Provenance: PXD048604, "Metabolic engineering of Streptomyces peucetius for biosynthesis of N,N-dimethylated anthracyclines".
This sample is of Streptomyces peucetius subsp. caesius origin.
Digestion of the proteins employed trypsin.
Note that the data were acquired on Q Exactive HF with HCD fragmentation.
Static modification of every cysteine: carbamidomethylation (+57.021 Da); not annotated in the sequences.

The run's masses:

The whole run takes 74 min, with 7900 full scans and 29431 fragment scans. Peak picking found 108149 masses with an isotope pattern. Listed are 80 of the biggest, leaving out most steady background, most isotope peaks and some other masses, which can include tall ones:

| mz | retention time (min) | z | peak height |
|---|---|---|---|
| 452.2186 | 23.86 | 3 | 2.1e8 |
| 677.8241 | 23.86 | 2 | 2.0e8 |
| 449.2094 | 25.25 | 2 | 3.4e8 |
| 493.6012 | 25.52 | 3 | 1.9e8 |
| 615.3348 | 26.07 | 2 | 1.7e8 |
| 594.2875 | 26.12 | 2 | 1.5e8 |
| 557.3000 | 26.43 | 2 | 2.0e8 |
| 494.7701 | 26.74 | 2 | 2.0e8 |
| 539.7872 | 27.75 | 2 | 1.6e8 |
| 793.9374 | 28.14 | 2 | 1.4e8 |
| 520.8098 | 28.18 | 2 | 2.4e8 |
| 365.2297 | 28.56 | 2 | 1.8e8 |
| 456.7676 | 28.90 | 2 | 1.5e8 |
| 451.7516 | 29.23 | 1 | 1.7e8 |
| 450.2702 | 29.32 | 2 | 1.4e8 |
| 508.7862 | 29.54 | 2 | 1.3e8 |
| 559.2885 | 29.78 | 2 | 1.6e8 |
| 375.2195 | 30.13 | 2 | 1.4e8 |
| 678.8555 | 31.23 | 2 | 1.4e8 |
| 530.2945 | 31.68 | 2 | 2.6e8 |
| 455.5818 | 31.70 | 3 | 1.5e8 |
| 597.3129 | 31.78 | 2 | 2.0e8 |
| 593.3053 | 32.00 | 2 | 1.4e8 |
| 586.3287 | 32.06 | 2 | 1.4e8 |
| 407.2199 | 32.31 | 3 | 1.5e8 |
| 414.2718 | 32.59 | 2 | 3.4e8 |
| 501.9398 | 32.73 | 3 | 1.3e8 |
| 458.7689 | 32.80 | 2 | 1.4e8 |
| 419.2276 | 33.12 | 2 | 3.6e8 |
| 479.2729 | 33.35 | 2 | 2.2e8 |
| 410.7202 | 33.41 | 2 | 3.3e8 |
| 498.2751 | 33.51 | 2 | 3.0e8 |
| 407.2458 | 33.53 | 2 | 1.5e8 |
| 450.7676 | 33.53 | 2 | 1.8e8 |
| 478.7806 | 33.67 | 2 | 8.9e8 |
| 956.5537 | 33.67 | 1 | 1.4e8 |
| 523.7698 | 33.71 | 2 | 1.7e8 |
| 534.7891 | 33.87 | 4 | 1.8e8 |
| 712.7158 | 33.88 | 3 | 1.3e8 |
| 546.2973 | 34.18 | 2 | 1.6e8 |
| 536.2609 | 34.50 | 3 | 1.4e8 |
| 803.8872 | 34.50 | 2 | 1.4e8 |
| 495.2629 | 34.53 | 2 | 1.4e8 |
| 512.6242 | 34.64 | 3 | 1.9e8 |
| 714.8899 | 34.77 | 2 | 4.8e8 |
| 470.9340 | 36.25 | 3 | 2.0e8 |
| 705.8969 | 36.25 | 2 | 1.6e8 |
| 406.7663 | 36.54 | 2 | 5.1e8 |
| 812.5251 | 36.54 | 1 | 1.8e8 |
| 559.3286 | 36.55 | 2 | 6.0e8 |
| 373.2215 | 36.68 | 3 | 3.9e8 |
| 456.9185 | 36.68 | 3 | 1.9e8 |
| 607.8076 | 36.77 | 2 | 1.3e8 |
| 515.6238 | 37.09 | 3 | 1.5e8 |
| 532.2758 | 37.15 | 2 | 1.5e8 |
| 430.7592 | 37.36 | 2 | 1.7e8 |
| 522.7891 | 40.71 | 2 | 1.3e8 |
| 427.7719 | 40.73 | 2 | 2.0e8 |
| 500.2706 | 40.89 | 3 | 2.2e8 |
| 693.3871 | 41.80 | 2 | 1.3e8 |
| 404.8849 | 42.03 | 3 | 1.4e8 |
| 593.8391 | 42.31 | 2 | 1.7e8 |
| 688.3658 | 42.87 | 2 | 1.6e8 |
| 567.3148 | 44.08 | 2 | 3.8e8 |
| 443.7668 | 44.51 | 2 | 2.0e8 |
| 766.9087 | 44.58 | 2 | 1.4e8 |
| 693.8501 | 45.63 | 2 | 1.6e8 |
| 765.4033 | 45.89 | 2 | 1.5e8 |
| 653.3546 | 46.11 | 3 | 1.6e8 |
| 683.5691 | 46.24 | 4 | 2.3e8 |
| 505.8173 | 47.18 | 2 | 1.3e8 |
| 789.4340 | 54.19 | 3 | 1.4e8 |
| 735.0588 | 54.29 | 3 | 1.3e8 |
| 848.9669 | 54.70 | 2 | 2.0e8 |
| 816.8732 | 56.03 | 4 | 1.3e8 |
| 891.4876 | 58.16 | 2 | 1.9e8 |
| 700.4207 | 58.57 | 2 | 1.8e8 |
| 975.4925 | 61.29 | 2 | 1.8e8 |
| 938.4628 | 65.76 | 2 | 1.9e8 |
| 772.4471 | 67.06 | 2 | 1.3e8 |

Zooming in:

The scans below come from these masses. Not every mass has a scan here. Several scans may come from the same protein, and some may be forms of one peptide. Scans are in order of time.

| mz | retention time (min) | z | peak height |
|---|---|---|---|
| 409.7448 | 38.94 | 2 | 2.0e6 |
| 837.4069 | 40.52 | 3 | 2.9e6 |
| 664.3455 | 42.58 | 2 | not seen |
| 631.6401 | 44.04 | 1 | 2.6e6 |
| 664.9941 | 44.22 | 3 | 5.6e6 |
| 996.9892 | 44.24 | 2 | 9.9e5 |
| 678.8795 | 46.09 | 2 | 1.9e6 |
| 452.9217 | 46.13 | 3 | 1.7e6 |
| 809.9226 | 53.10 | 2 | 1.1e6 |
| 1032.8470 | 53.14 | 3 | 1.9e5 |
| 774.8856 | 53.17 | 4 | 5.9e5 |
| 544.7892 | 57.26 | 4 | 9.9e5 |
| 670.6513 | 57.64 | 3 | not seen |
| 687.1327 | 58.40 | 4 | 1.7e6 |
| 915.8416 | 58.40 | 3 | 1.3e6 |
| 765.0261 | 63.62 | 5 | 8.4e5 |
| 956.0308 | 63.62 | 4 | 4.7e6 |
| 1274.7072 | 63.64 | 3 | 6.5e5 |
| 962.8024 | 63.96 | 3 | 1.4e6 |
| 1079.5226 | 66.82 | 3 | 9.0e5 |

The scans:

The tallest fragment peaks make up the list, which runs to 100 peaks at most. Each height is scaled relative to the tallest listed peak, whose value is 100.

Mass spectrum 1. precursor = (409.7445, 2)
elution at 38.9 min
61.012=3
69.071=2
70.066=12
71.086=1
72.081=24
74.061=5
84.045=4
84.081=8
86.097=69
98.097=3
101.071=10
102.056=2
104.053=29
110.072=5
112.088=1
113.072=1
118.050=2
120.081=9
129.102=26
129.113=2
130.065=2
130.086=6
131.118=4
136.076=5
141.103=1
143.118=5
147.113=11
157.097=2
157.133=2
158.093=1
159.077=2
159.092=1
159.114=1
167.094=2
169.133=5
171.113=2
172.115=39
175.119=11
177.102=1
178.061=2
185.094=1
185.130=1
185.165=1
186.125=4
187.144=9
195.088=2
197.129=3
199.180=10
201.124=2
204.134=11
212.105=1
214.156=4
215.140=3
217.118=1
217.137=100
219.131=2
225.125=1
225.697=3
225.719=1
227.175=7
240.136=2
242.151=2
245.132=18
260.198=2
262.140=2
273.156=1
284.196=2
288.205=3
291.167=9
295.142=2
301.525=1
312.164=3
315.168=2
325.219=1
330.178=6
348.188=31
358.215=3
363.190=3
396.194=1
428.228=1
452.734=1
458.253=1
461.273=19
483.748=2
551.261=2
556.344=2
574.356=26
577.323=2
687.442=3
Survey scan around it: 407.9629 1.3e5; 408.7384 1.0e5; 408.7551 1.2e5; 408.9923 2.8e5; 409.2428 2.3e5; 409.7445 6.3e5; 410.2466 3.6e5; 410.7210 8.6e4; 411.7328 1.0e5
Peak labels:
- 147.113: y1 +K
- 204.134: y2 +G
- 291.167: y3 +S
- 348.188: y4 +G
- 461.273: y5 +L
- 574.356: y6 +L
- 687.442: y7 +I
- 245.132: b2 +MI
- 358.215: b3 +L
- 129.102: y1-H2O
- 130.086: y1-NH3
- 186.125: y2-H2O
- 273.156: y3-H2O
- 330.178: y4-H2O
- 556.344: y6-H2O
- 217.137: a2
- 143.118: LG-CO internal
- 171.113: LG internal
- 199.180: IL-CO internal
- 227.175: IL internal
- 284.196: LLG internal
- 315.168: LGSG internal
- 84.081: immonium K-NH3
- 86.097: immonium L/I
- 104.053: immonium M
Ranking:
  MILLGSGK 0.99

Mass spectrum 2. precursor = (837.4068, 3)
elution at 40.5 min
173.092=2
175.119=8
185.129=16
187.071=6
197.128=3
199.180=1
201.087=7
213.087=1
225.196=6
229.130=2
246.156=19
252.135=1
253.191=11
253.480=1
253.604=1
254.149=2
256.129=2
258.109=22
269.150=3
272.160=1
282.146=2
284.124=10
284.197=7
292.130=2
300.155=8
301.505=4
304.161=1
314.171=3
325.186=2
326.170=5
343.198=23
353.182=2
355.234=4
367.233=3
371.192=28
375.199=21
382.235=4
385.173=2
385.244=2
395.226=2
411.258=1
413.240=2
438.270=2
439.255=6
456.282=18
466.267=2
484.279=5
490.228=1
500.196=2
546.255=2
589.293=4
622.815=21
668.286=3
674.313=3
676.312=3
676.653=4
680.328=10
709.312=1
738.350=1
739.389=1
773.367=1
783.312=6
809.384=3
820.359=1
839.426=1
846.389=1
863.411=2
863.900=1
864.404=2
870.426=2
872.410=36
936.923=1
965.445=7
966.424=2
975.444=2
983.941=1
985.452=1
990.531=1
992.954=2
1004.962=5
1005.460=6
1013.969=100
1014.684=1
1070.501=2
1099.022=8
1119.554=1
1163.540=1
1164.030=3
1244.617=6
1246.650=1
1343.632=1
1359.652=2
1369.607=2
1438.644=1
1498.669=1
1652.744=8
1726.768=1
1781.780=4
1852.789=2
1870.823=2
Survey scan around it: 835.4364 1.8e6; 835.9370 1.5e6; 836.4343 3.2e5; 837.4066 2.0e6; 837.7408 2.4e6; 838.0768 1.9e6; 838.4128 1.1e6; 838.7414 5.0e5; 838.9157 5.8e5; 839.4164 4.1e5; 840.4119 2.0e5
Peak labels:
- 175.119: y1 +R
- 246.156: y2 +A
- 375.199: y3 +E
- 490.228: y4 +D
- 589.293: y5 +V
- 846.389: y7 +QE
- 975.444: y8 +E
- 1244.617: y10 +LR
- 622.815: y10 2+
- 1359.652: y11 +D
- 680.328: y11 2+
- 773.367: y13 2+ +AD
- 872.410: y15 2+ +PT
- 965.445: y17 2+ +GE
- 1013.969: y18 2+ +P
- 1099.022: y20 2+ +GL
- 1163.540: y21 2+ +E
- 185.129: b2 +IA
- 314.171: b3 +E
- 371.192: b4 +G
- 484.279: b5 +L
- 229.130: y2-NH3
- 863.411: y15-H2O 2+
- 863.900: y15-NH3 2+
- 1004.962: y18-H2O 2+
- 1005.460: y18-NH3 2+
- 353.182: b4-H2O
- 466.267: b5-H2O
- 343.198: a4
- 456.282: a5
- 173.092: TA internal
- 187.071: EG internal
- 201.087: AE internal
- 258.109: EQ internal
- 282.146: EGL-H2O internal
- 284.124: PGE internal
- 300.155: EGL internal
- 325.186: GLPG internal
- 385.173: GEPT internal
- 500.196: PTADD internal
- 864.404: y15-NH3 2+ 13C
Ranking:
  IAEGLPGEPTADDLREQEVDEAR 0.99

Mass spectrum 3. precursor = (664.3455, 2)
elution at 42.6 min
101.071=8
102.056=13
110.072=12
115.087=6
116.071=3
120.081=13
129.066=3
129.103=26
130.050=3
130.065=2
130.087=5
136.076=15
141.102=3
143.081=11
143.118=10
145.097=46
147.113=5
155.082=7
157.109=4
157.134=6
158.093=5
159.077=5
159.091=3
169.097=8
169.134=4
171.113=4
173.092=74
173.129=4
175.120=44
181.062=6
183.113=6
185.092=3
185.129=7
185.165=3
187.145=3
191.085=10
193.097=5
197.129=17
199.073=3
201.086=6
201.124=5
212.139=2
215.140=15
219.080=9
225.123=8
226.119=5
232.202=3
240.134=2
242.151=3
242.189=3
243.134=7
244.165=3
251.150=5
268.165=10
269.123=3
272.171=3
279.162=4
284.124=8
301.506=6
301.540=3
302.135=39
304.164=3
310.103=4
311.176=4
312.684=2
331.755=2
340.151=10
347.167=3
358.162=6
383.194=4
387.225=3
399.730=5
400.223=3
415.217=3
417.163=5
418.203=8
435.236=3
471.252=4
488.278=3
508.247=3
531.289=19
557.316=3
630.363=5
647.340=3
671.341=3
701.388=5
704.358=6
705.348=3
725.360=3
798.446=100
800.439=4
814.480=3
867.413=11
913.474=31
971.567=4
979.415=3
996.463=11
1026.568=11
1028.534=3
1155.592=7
Peak labels:
- 175.120: y1 +R
- 347.167: y3 +GD
- 418.203: y4 +A
- 531.289: y5 +L
- 630.363: y6 +V
- 701.388: y7 +A
- 798.446: y8 +P
- 399.730: y8 2+
- 913.474: y9 +D
- 1026.568: y10 +I
- 1155.592: y11 +E
- 173.092: b2 +TA
- 302.135: b3 +E
- 415.217: b4 +I
- 157.109: y1-H2O
- 158.093: y1-NH3
- 155.082: b2-H2O
- 284.124: b3-H2O
- 145.097: a2
- 387.225: a4
- 101.071: AG-CO internal
- 129.066: AG internal
- 141.102: PA-CO internal
- 143.118: AV-CO internal
- 157.134: LA-CO internal
- 169.097: PA internal
- 171.113: AV internal
- 185.129: LA internal
- 201.086: AE internal
- 215.140: EI-CO internal
- 225.123: EI-H2O internal
- 242.151: LAG internal
- 243.134: EI internal
- 268.165: PAV internal
- 340.151: EID-H2O internal
- 358.162: EID internal
- 383.194: DPAV internal
- 102.056: immonium E
Ranking:
  TAEIDPAVLAGDR 0.99

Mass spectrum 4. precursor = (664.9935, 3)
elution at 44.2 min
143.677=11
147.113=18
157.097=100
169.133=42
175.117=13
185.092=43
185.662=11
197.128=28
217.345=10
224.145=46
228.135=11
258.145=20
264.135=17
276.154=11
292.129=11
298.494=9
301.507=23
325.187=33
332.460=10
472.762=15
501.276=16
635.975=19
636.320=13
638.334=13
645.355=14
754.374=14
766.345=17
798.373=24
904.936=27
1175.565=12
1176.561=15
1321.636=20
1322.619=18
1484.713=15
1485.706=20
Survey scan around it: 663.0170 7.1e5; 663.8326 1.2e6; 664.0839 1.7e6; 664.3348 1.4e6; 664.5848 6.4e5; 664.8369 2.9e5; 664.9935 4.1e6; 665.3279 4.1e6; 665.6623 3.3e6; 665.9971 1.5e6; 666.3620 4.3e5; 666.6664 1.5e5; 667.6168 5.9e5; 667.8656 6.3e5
Peak labels:
- 147.113: y1 +K
- 276.154: y2 +E
- 472.762: y8 2+
- 1321.636: y11 +FDD
- 1484.713: y12 +Y
- 904.936: y15 2+ +PVQ
- 185.092: b2 +SP
- 258.145: y2-H2O
- 798.373: y13-NH3 2+
- 264.135: b3-H2O
- 157.097: a2
- 169.133: PV-CO internal
- 197.128: PV internal
- 228.135: VQ internal
- 292.129: QY internal
- 325.187: PVQ internal
- 1485.706: y12 13C
Ranking:
  SPPVQYFDDVARENVEK 0.90

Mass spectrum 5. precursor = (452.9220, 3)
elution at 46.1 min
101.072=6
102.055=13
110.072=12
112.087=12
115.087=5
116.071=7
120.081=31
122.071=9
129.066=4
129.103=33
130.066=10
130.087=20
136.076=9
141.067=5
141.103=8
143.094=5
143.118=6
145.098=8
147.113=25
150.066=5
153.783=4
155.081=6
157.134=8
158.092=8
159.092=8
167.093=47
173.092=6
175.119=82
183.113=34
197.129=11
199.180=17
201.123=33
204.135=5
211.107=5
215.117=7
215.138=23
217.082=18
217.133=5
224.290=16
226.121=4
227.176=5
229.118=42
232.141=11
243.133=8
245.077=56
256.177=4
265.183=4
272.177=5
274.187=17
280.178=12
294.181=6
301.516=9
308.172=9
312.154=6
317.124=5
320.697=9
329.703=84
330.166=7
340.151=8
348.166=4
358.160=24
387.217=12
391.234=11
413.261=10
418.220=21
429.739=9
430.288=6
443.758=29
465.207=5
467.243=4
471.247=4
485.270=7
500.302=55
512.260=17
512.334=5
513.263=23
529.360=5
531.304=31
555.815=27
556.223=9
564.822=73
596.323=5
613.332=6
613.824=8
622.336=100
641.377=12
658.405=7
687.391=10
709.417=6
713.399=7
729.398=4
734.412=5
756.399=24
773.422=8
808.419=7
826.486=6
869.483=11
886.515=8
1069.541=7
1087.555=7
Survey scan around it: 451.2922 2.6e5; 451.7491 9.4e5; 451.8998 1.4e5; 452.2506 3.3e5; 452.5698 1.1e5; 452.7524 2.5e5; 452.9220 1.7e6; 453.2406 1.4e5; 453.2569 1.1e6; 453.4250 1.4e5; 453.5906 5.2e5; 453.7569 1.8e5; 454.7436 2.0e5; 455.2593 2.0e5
Peak labels:
- 175.119: y1 +R
- 430.288: y3 +VR
- 529.360: y4 +V
- 265.183: y4 2+
- 658.405: y5 +E
- 329.703: y5 2+
- 773.422: y6 +D
- 387.217: y6 2+
- 886.515: y7 +L
- 443.758: y7 2+
- 500.302: y8 2+ +L
- 564.822: y9 2+ +E
- 622.336: y10 2+ +D
- 229.118: b2 +ID
- 358.160: b3 +E
- 471.247: b4 +L
- 158.092: y1-NH3
- 413.261: y3-NH3
- 512.334: y4-NH3
- 641.377: y5-NH3
- 320.697: y5-H2O 2+
- 756.399: y6-NH3
- 869.483: y7-NH3
- 555.815: y9-H2O 2+
- 613.332: y10-H2O 2+
- 613.824: y10-NH3 2+
- 211.107: b2-H2O
- 340.151: b3-H2O
- 201.123: a2
- 330.166: a3
- 199.180: LL-CO internal
- 215.138: EL-CO internal
- 217.082: DE-CO internal
- 227.176: LL internal
- 243.133: EL internal
- 245.077: DE internal
- 256.177: VR internal
- 102.055: immonium E
- 112.087: immonium R-NH3
Ranking:
  IDELLDEVVRR 0.99

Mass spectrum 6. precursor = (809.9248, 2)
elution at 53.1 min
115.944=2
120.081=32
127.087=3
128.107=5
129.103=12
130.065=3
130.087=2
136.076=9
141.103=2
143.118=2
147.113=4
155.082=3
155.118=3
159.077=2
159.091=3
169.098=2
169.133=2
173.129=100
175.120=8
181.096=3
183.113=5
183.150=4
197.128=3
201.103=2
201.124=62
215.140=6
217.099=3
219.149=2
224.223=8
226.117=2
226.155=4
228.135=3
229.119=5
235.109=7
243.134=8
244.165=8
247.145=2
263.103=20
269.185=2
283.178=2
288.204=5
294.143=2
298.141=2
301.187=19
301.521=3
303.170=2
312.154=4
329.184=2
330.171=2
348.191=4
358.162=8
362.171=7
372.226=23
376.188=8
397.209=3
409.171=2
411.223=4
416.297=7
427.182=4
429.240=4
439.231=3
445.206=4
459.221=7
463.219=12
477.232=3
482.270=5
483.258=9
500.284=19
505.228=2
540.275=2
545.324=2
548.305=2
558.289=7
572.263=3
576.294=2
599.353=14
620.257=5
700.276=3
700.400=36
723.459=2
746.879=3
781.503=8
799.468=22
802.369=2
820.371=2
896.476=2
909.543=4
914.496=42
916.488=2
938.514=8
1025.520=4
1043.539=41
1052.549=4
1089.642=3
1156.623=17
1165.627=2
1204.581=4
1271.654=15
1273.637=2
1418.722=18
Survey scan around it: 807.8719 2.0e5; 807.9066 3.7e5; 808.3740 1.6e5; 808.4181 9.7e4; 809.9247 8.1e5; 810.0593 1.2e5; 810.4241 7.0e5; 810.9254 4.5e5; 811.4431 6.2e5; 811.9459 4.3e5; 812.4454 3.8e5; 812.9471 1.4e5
Peak labels:
- 147.113: y1 +K
- 244.165: y2 +P
- 301.187: y3 +G
- 372.226: y4 +A
- 500.284: y5 +Q
- 599.353: y6 +V
- 700.400: y7 +T
- 799.468: y8 +V
- 914.496: y9 +D
- 1043.539: y10 +E
- 1156.623: y11 +L
- 1271.654: y12 +D
- 1418.722: y13 +F
- 201.124: b2 +TV
- 348.191: b3 +F
- 463.219: b4 +D
- 820.371: b7 +LED
- 129.103: y1-H2O
- 130.087: y1-NH3
- 226.155: y2-H2O
- 283.178: y3-H2O
- 483.258: y5-NH3
- 896.476: y9-H2O
- 1025.520: y10-H2O
- 183.113: b2-H2O
- 445.206: b4-H2O
- 558.289: b5-H2O
- 802.369: b7-H2O
- 173.129: a2
- 127.087: GP-CO internal
- 155.082: GP internal
- 215.140: LE-CO internal
- 219.149: VF-CO internal
- 226.117: AGP internal
- 228.135: VQ internal
- 229.119: DL internal
- 235.109: FD-CO internal
- 243.134: LE internal
- 247.145: VF internal
- 263.103: FD internal
- 329.184: TVQ internal
- 358.162: DLE internal
- 362.171: VFD internal
- 376.188: FDL internal
- 505.228: FDLE internal
- 120.081: immonium F
Ranking:
  TVFDLEDVTVQAGPK 0.99

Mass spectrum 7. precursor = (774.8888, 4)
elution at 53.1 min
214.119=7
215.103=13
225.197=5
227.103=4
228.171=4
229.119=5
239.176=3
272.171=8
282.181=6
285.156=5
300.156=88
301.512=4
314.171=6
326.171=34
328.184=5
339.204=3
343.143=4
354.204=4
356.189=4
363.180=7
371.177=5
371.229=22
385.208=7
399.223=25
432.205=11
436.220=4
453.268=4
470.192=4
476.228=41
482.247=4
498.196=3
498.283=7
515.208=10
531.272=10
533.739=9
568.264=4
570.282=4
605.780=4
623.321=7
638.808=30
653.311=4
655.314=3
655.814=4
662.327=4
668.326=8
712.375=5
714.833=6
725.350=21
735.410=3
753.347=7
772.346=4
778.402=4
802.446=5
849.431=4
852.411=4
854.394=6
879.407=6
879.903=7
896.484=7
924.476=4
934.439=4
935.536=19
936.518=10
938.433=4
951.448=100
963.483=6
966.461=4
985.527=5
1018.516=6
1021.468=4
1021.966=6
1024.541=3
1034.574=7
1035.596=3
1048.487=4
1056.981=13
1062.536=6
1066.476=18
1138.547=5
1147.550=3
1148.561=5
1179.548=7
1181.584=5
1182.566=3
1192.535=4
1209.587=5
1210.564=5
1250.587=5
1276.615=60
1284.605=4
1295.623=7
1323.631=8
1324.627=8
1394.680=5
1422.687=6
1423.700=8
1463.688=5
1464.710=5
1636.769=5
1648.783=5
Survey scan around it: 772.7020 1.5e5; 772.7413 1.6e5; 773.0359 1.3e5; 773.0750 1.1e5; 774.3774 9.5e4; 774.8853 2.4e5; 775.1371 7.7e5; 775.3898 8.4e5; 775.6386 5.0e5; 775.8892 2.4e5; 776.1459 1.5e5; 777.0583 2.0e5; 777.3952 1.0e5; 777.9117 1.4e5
Peak labels:
- 272.171: y2 +PR
- 432.205: y3 +C
- 531.272: y4 +V
- 668.326: y5 +H
- 725.350: y6 +G
- 363.180: y6 2+
- 854.394: y7 +E
- 951.448: y8 +P
- 476.228: y8 2+
- 1066.476: y9 +D
- 533.739: y9 2+
- 1179.548: y10 +L
- 1276.615: y11 +P
- 638.808: y11 2+
- 1636.769: y14 +CSL
- 300.156: b3 +ALD
- 399.223: b4 +V
- 896.484: b9
- 371.229: a4
- 214.119: VN internal
- 215.103: DV internal
- 227.103: PE internal
- 229.119: LD internal
- 285.156: VNA internal
- 314.171: DVV internal
- 326.171: PLD internal
- 328.184: LDV internal
- 371.177: CPL internal
Ranking:
  ALDVVNAGRPPCPLCSLPLDPEGHVCPR 0.99

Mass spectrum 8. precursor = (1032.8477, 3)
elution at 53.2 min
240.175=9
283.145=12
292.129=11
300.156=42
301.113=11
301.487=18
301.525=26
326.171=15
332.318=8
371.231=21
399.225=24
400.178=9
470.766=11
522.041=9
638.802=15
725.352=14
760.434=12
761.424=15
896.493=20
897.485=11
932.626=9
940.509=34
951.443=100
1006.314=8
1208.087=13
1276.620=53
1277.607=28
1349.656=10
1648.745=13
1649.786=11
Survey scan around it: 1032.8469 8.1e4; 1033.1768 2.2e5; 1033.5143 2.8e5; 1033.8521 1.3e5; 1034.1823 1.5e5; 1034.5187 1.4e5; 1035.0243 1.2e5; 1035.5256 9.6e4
The same neutral mass as scan 7, at another charge and at about the same time. Shared peaks include that scan's b3, b4, b9, y6, y8, y11 and y11 2+.
Peak labels:
- 725.352: y6
- 951.443: y8 +PE
- 1276.620: y11 +PLD
- 638.802: y11 2+
- 1349.656: y24 2+
- 300.156: b3 +ALD
- 399.225: b4 +V
- 896.493: b9
- 371.231: a4
- 326.171: PLD internal
Ranking:
  ALDVVNAGRPPCPLCSLPLDPEGHVCPR 0.60

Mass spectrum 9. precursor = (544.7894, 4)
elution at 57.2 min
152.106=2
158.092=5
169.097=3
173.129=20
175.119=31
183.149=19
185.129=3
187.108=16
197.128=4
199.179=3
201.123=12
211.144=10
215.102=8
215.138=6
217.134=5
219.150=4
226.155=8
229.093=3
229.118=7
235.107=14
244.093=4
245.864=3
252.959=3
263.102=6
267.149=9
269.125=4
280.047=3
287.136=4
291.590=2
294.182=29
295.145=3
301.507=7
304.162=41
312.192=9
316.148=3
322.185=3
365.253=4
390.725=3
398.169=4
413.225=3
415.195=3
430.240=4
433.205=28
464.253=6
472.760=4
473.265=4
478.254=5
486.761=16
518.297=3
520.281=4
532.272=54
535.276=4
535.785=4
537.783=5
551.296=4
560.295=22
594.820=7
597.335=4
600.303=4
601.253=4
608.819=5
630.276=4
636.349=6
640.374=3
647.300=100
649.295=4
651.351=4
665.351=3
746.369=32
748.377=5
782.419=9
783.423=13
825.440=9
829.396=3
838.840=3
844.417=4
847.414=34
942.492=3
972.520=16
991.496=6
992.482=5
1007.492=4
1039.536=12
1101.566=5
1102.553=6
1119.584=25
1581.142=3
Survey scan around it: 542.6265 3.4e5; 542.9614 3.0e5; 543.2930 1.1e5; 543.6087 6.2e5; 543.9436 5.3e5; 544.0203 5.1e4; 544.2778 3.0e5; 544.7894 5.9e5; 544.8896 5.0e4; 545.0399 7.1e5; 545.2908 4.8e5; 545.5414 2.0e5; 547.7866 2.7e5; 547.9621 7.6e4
Peak labels:
- 175.119: y1 +R
- 304.162: y2 +E
- 433.205: y3 +E
- 532.272: y4 +V
- 647.300: y5 +D
- 746.369: y6 +V
- 847.414: y7 +T
- 226.155: b2 +KP
- 597.335: b5 +KEN
- 825.440: b7 +LD
- 413.225: b7 2+
- 972.520: b8 +F
- 486.761: b8 2+
- 1119.584: b9 +F
- 560.295: b9 2+
- 608.819: b10 2+ +P
- 158.092: y1-NH3
- 287.136: y2-NH3
- 415.195: y3-H2O
- 630.276: y5-NH3
- 942.492: y8-H2O
- 1039.536: y9-H2O
- 1101.566: b9-H2O
- 1102.553: b9-NH3
- 551.296: b9-H2O 2+
- 600.303: b10-NH3 2+
- 173.129: TV-CO internal
- 183.149: PL-CO internal
- 187.108: VD-CO internal
- 197.128: LT-H2O internal
- 201.123: TV internal
- 211.144: PL internal
- 215.102: VD internal
- 215.138: LT internal
- 229.118: LD internal
- 235.107: DF-CO internal
- 244.093: EN internal
- 263.102: DF internal
- 267.149: FF-CO internal
- 294.182: PLT-H2O internal
- 295.145: FF internal
- 312.192: PLT internal
- 316.148: TVD internal
Ranking:
  KPKENLDFFPLTVDVEER 0.50
  KPKDQLDFFPLTVDVEER 0.45

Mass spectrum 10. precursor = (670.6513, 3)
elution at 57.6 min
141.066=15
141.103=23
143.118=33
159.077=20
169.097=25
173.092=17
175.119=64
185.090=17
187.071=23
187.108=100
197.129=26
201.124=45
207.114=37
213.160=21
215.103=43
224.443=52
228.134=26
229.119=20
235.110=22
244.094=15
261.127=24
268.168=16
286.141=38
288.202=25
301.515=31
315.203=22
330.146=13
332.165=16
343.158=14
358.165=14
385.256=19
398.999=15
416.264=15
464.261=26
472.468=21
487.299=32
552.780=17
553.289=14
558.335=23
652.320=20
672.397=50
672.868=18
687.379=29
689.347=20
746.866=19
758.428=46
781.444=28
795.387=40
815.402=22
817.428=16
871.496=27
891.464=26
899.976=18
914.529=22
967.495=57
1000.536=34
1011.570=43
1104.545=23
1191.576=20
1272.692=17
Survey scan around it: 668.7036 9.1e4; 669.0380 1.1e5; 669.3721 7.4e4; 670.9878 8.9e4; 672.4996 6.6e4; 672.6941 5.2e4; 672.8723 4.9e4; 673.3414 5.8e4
Peak labels:
- 175.119: y1 +R
- 464.261: y4 +AAF
- 781.444: y7 +GFL
- 967.495: y9 +GE
- 1104.545: y10 +H
- 552.780: y10 2+
- 1191.576: y11 +S
- 689.347: y13 2+ +SV
- 746.866: y14 2+ +D
- 795.387: y15 2+ +P
- 187.071: b2 +EG
- 159.077: a2
- 244.094: GEG internal
Ranking:
  EGFSPDSVSHGEGFLAAFR 0.99

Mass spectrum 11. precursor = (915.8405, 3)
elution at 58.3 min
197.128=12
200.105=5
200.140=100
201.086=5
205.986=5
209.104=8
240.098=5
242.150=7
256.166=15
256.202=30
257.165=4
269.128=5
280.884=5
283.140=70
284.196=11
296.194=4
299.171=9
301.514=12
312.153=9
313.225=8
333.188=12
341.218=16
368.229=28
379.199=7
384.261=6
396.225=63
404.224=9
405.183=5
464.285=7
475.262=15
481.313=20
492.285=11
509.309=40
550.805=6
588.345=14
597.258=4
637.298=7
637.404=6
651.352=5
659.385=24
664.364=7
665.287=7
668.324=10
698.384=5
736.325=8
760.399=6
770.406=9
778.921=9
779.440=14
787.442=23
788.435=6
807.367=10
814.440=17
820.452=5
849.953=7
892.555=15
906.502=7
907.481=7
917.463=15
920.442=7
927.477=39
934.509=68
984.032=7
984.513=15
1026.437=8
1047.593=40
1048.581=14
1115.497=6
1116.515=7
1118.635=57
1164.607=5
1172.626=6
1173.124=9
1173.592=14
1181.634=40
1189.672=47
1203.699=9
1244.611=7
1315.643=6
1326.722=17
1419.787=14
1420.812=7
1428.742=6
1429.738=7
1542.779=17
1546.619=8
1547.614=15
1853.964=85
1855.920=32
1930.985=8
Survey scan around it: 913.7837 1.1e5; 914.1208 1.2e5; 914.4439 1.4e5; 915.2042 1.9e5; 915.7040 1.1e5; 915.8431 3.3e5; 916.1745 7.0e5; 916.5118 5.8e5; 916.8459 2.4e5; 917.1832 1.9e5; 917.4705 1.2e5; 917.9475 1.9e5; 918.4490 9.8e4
Peak labels:
- 333.188: y3 +GTR
- 404.224: y4 +A
- 475.262: y5 +A
- 588.345: y6 +L
- 659.385: y7 +A
- 787.442: y8 +Q
- 934.509: y9 +F
- 1047.593: y10 +L
- 1118.635: y11 +A
- 1189.672: y12 +A
- 1326.722: y13 +H
- 1542.779: y15 +SE
- 1853.964: y18 +PVD
- 927.477: y18 2+
- 984.032: y19 2+ +I
- 1181.634: y23 2+
- 256.166: b3 +ALA
- 384.261: b4 +K
- 481.313: b5 +P
- 892.555: b9
- 1203.699: b12 +PVD
- 1419.787: b14 +SE
- 778.921: b15 2+ +H
- 814.440: b16 2+ +A
- 849.953: b17 2+ +A
- 906.502: b18 2+ +L
- 770.406: y8-NH3
- 550.805: y11-H2O 2+
- 1172.626: y12-NH3
- 1173.124: y23-NH3 2+
- 464.285: b5-NH3
- 197.128: PV internal
- 200.105: QA internal
- 200.140: AK internal
- 209.104: HA internal
- 242.150: QI internal
- 283.140: PGQ internal
- 299.171: GQI internal
- 312.153: PVD internal
- 313.225: LAK internal
- 396.225: PGQI internal
- 509.309: PGQII internal
- 665.287: PVDSEH internal
Ranking:
  ALAKPGQIIPVDSEHAALFQALAAGTR 0.99

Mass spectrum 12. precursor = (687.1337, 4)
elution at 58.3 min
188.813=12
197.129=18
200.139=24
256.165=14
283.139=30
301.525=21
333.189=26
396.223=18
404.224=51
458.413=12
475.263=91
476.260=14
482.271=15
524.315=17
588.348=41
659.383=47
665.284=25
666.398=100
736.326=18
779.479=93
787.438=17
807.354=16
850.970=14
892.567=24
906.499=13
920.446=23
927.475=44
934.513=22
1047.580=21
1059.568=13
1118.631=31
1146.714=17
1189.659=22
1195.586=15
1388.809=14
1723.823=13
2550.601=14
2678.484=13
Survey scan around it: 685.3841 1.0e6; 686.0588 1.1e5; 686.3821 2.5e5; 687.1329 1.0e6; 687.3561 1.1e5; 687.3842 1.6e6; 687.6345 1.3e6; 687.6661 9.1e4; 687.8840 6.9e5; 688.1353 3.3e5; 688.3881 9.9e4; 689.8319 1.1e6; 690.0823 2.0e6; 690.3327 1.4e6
Same neutral mass as scan 11, in a different charge state and at about the same time. Recurring here: that scan's y6, y7, y8, y9, y10, y11, y12 and y18 2+.
Peak labels:
- 333.189: y3 +GTR
- 404.224: y4 +A
- 475.263: y5 +A
- 588.348: y6 +L
- 659.383: y7 +A
- 787.438: y8 +Q
- 934.513: y9 +F
- 1047.580: y10 +L
- 1118.631: y11 +A
- 1189.659: y12 +A
- 927.475: y18 2+
- 256.165: b3 +ALA
- 666.398: b7
- 779.479: b8 +I
- 892.567: b9 +I
- 906.499: b18 2+
- 197.129: PV internal
- 200.139: AK internal
- 283.139: PGQ internal
- 396.223: PGQI internal
- 665.284: PVDSEH internal
Ranking:
  ALAKPGQIIPVDSEHAALFQALAAGTR 0.99

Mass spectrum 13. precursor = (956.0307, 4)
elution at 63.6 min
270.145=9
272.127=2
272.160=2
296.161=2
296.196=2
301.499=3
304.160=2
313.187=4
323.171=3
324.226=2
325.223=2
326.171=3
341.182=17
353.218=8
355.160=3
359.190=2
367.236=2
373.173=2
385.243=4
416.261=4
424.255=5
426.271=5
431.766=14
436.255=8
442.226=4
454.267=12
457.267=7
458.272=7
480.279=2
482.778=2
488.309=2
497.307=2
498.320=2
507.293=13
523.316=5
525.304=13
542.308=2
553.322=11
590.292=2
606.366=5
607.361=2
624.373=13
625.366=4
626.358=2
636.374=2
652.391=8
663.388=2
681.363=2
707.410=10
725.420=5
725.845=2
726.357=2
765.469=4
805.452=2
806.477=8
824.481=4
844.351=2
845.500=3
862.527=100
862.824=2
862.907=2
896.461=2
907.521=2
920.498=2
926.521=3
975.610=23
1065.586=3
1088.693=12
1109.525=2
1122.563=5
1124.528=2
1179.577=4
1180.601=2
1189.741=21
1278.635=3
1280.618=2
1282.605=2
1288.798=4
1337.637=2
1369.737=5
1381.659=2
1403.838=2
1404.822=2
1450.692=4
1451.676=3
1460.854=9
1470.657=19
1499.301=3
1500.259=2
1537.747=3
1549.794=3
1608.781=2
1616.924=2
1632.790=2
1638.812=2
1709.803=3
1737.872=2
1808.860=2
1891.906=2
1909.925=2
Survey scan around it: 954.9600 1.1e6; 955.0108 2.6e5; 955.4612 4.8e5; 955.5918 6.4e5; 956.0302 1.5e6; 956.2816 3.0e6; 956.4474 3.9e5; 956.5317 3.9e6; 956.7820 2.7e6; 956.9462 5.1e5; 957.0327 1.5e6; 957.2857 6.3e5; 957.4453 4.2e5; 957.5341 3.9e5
Peak labels:
- 416.261: y3 +QLR
- 553.322: y4 +H
- 652.391: y5 +V
- 765.469: y6 +I
- 862.527: y7 +P
- 431.766: y7 2+
- 975.610: y8 +L
- 488.309: y8 2+
- 1088.693: y9 +L
- 1189.741: y10 +T
- 1288.798: y11 +V
- 1403.838: y12 +D
- 1460.854: y13 +G
- 1499.301: y30 2+
- 270.145: b3 +TPA
- 341.182: b4 +A
- 454.267: b5 +L
- 525.304: b6 +A
- 624.373: b7 +V
- 725.420: b8 +T
- 824.481: b9 +V
- 845.500: y7-NH3
- 323.171: b4-H2O
- 436.255: b5-H2O
- 507.293: b6-H2O
- 606.366: b7-H2O
- 707.410: b8-H2O
- 806.477: b9-H2O
- 907.521: b10-H2O
- 1065.586: b12-H2O
- 313.187: a4
- 426.271: a5
- 497.307: a6
- 272.160: AVT internal
- 324.226: LLP internal
- 353.218: PAAL internal
- 359.190: TVTG internal
- 373.173: GDVT internal
- 385.243: LAVT internal
- 424.255: PAALA internal
Ranking:
  TPAALAVTVTGTPAAARPVAADSDGVGDVTLLPIVHQLR 0.99

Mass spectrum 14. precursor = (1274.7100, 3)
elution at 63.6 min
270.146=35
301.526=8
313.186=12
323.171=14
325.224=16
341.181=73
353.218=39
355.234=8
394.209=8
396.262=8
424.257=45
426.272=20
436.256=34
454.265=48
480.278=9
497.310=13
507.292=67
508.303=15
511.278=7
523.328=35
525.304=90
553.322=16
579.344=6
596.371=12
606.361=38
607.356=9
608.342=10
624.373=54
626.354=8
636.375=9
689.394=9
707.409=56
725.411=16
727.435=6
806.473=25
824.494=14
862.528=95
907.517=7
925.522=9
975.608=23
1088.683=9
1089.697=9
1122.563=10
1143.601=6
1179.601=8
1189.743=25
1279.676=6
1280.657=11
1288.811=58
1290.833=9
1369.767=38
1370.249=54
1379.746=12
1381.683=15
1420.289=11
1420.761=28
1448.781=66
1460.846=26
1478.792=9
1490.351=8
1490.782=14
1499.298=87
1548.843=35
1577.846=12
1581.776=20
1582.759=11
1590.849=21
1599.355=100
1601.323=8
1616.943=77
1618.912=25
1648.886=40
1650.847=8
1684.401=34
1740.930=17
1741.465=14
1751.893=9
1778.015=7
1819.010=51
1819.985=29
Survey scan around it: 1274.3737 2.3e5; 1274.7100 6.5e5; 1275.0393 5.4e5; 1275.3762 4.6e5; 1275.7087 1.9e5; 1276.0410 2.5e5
Peak labels:
- 553.322: y4
- 862.528: y7 +PIV
- 975.608: y8 +L
- 1088.683: y9 +L
- 1189.743: y10 +T
- 1288.811: y11 +V
- 1460.846: y13 +GD
- 1616.943: y15 +GV
- 1819.010: y17 +SD
- 1369.767: y27 2+
- 1420.289: y28 2+ +T
- 1448.781: y29 2+ +G
- 1499.298: y30 2+ +T
- 1548.843: y31 2+ +V
- 1599.355: y32 2+ +T
- 1648.886: y33 2+ +V
- 1684.401: y34 2+ +A
- 1740.930: y35 2+ +L
- 270.146: b3 +TPA
- 341.181: b4 +A
- 454.265: b5 +L
- 525.304: b6 +A
- 624.373: b7 +V
- 725.411: b8 +T
- 824.494: b9 +V
- 925.522: b10 +T
- 1490.782: y30-NH3 2+
- 1590.849: y32-NH3 2+
- 323.171: b4-H2O
- 436.256: b5-H2O
- 507.292: b6-H2O
- 606.361: b7-H2O
- 707.409: b8-H2O
- 806.473: b9-H2O
- 907.517: b10-H2O
- 1122.563: b25-H2O 2+
- 313.186: a4
- 426.272: a5
- 497.310: a6
- 596.371: a7
- 353.218: PAAL internal
- 355.234: ALAV internal
- 424.257: PAALA internal
Ranking:
  TPAALAVTVTGTPAAARPVAADSDGVGDVTLLPIVHQLR via the M+1 peak 0.99

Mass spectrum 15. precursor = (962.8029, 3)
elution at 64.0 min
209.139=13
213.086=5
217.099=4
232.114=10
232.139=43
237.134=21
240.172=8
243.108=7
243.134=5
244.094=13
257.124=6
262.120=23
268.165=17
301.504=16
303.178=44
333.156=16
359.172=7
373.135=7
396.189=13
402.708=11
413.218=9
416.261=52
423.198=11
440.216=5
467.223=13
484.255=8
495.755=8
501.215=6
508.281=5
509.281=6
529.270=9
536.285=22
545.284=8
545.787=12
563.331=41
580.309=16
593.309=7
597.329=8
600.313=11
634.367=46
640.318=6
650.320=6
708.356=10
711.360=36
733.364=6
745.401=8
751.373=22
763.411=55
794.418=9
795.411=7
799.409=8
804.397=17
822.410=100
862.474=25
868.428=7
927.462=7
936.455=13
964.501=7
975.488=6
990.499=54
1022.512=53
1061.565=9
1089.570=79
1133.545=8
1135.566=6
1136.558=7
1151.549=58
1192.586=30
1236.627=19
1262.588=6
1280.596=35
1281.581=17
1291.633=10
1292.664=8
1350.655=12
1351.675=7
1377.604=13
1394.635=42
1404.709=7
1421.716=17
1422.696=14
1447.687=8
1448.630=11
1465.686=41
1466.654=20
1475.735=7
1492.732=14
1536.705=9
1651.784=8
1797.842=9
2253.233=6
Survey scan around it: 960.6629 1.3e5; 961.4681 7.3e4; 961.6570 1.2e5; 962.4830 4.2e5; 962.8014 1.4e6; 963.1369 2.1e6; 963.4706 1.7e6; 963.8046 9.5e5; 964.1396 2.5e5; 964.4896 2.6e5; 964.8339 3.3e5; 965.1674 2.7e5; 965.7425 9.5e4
Peak labels:
- 232.139: y2 +GR
- 303.178: y3 +A
- 416.261: y4 +L
- 563.331: y5 +F
- 634.367: y6 +A
- 763.411: y7 +E
- 862.474: y8 +V
- 1022.512: y9 +C
- 1151.549: y10 +E
- 1280.596: y11 +E
- 1394.635: y12 +N
- 1465.686: y13 +A
- 1536.705: y14 +A
- 1797.842: y16 +FN
- 237.134: b2 +HV
- 423.198: b4 +GE
- 536.285: b5 +L
- 593.309: b6 +G
- 650.320: b7 +G
- 751.373: b8 +T
- 822.410: b9 +A
- 990.499: b11 +PA
- 495.755: b11 2+
- 1089.570: b12 +V
- 545.284: b12 2+
- 1236.627: b13 +F
- 1350.655: b14 +N
- 1421.716: b15 +A
- 711.360: b15 2+
- 1492.732: b16 +A
- 868.428: b18 2+ +NE
- 745.401: y7-H2O
- 1133.545: y10-H2O
- 1262.588: y11-H2O
- 1377.604: y12-NH3
- 1447.687: y13-H2O
- 1448.630: y13-NH3
- 733.364: b8-H2O
- 804.397: b9-H2O
- 402.708: b9-H2O 2+
- 1404.709: b15-NH3
- 1475.735: b16-NH3
- 209.139: a2
- 794.418: a9
- 243.134: EL internal
- 244.094: NE internal
- 257.124: NAA internal
- 262.120: FN internal
- 268.165: PAV internal
- 333.156: FNA internal
- 373.135: NEE internal
- 600.313: PAVFNA internal
Ranking:
  HVGELGGTAPAVFNAANEECVEAFLAGR 0.99

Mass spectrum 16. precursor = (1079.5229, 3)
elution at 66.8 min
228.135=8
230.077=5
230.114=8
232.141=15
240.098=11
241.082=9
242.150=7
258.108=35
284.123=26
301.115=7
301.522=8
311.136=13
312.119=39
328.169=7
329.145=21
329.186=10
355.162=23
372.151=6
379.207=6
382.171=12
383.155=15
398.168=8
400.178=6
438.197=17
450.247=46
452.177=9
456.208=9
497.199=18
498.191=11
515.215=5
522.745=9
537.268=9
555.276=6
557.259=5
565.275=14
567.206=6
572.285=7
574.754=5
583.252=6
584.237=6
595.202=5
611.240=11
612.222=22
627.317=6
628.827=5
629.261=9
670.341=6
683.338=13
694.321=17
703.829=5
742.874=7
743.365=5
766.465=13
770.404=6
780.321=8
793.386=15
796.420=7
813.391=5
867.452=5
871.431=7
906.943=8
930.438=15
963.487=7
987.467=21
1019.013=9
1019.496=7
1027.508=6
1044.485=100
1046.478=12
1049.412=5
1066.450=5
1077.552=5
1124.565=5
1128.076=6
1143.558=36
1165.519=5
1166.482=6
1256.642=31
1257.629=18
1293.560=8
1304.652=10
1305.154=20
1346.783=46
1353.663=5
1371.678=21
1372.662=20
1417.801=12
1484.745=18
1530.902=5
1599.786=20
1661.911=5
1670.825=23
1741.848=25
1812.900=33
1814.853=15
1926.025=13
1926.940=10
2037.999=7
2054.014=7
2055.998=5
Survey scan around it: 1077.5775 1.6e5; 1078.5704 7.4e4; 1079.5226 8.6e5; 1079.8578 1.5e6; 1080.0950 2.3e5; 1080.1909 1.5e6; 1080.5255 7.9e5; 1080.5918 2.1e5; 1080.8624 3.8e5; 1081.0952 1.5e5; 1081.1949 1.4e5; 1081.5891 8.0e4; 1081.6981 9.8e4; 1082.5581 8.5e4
Peak labels:
- 232.141: y2 +GR
- 379.207: y3 +F
- 450.247: y4 +A
- 565.275: y5 +D
- 694.321: y6 +E
- 793.386: y7 +V
- 930.438: y8 +H
- 987.467: y9 +G
- 1044.485: y10 +G
- 522.745: y10 2+
- 1143.558: y11 +V
- 572.285: y11 2+
- 1256.642: y12 +L
- 628.827: y12 2+
- 1371.678: y13 +D
- 1484.745: y14 +L
- 742.874: y14 2+
- 1599.786: y15 +D
- 1670.825: y16 +A
- 1741.848: y17 +A
- 871.431: y17 2+
- 1812.900: y18 +A
- 906.943: y18 2+
- 963.487: y19 2+ +I
- 2054.014: y20 +Q
- 1027.508: y20 2+
- 1304.652: y26 2+
- 258.108: b2 +QE
- 329.145: b3 +A
- 400.178: b4 +A
- 515.215: b5 +D
- 629.261: b6 +N
- 1353.663: y13-H2O
- 1019.013: y20-NH3 2+
- 240.098: b2-H2O
- 241.082: b2-NH3
- 311.136: b3-H2O
- 312.119: b3-NH3
- 382.171: b4-H2O
- 383.155: b4-NH3
- 497.199: b5-H2O
- 498.191: b5-NH3
- 611.240: b6-H2O
- 612.222: b6-NH3
- 780.321: b8-NH3
- 1066.450: b11-H2O
- 1165.519: b12-H2O
- 1166.482: b12-NH3
- 1293.560: b13-H2O
- 230.114: a2
- 228.135: VQ internal
- 230.077: DN internal
- 242.150: QI internal
- 284.123: PAD internal
- 301.115: ADN internal
- 355.162: PADA internal
- 372.151: AADN internal
- 398.168: ADNP internal
- 456.208: PADAT internal
- 555.276: PADATV internal
- 1305.154: y26 2+ 13C
Ranking:
  QEAADNPADATVQIAAADLDLVGGHVEDAFGR 0.99

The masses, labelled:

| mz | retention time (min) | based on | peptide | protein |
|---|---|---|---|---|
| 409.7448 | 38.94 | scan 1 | MILLGSGK | - |
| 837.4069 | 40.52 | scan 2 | IAEGLPGEPTADDLREQEVDEAR | - |
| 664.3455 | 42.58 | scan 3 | TAEIDPAVLAGDR | - |
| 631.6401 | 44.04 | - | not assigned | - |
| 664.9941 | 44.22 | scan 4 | SPPVQYFDDVARENVEK | - |
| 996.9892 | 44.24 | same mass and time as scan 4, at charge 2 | SPPVQYFDDVARENVEK | - |
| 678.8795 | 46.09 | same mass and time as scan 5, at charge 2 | IDELLDEVVRR | DUF3090 domain-containing protein (A0ABY6I2N4) |
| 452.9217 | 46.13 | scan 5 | IDELLDEVVRR | DUF3090 domain-containing protein (A0ABY6I2N4) |
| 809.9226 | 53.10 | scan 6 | TVFDLEDVTVQAGPK | ABC-F family ATP-binding cassette domain-containing protein (A0ABY6I6E9) |
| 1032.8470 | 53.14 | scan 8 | ALDVVNAGRPPCPLCSLPLDPEGHVCPR (uncertain) | DUF3090 domain-containing protein (A0ABY6I2N4), if the peptide is right |
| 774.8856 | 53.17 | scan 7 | ALDVVNAGRPPCPLCSLPLDPEGHVCPR | DUF3090 domain-containing protein (A0ABY6I2N4) |
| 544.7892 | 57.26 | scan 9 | KPKENLDFFPLTVDVEER (uncertain) | - |
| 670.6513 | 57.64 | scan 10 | EGFSPDSVSHGEGFLAAFR | - |
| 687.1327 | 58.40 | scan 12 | ALAKPGQIIPVDSEHAALFQALAAGTR | dxr |
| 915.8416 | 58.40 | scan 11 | ALAKPGQIIPVDSEHAALFQALAAGTR | dxr |
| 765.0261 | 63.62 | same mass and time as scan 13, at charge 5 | TPAALAVTVTGTPAAARPVAADSDGVGDVTLLPIVHQLR | - |
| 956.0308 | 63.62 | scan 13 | TPAALAVTVTGTPAAARPVAADSDGVGDVTLLPIVHQLR | - |
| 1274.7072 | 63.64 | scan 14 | TPAALAVTVTGTPAAARPVAADSDGVGDVTLLPIVHQLR via the M+1 peak | - |
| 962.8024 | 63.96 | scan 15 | HVGELGGTAPAVFNAANEECVEAFLAGR | dxr |
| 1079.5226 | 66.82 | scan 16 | QEAADNPADATVQIAAADLDLVGGHVEDAFGR | - |

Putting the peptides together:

- Scans 5 and 7: 2 peptides of DUF3090 domain-containing protein (OGH68_07000, A0ABY6I2N4). These scans cover residues 54-64 and 161-188 of its 196 residues. Scan 8 may belong here too.
- Scans 11, 12 and 15: 2 peptides of 1-deoxy-D-xylulose 5-phosphate reductoisomerase (dxr, A0ABY6ICJ2). These scans cover residues 160-186 and 334-361 of its 416 residues.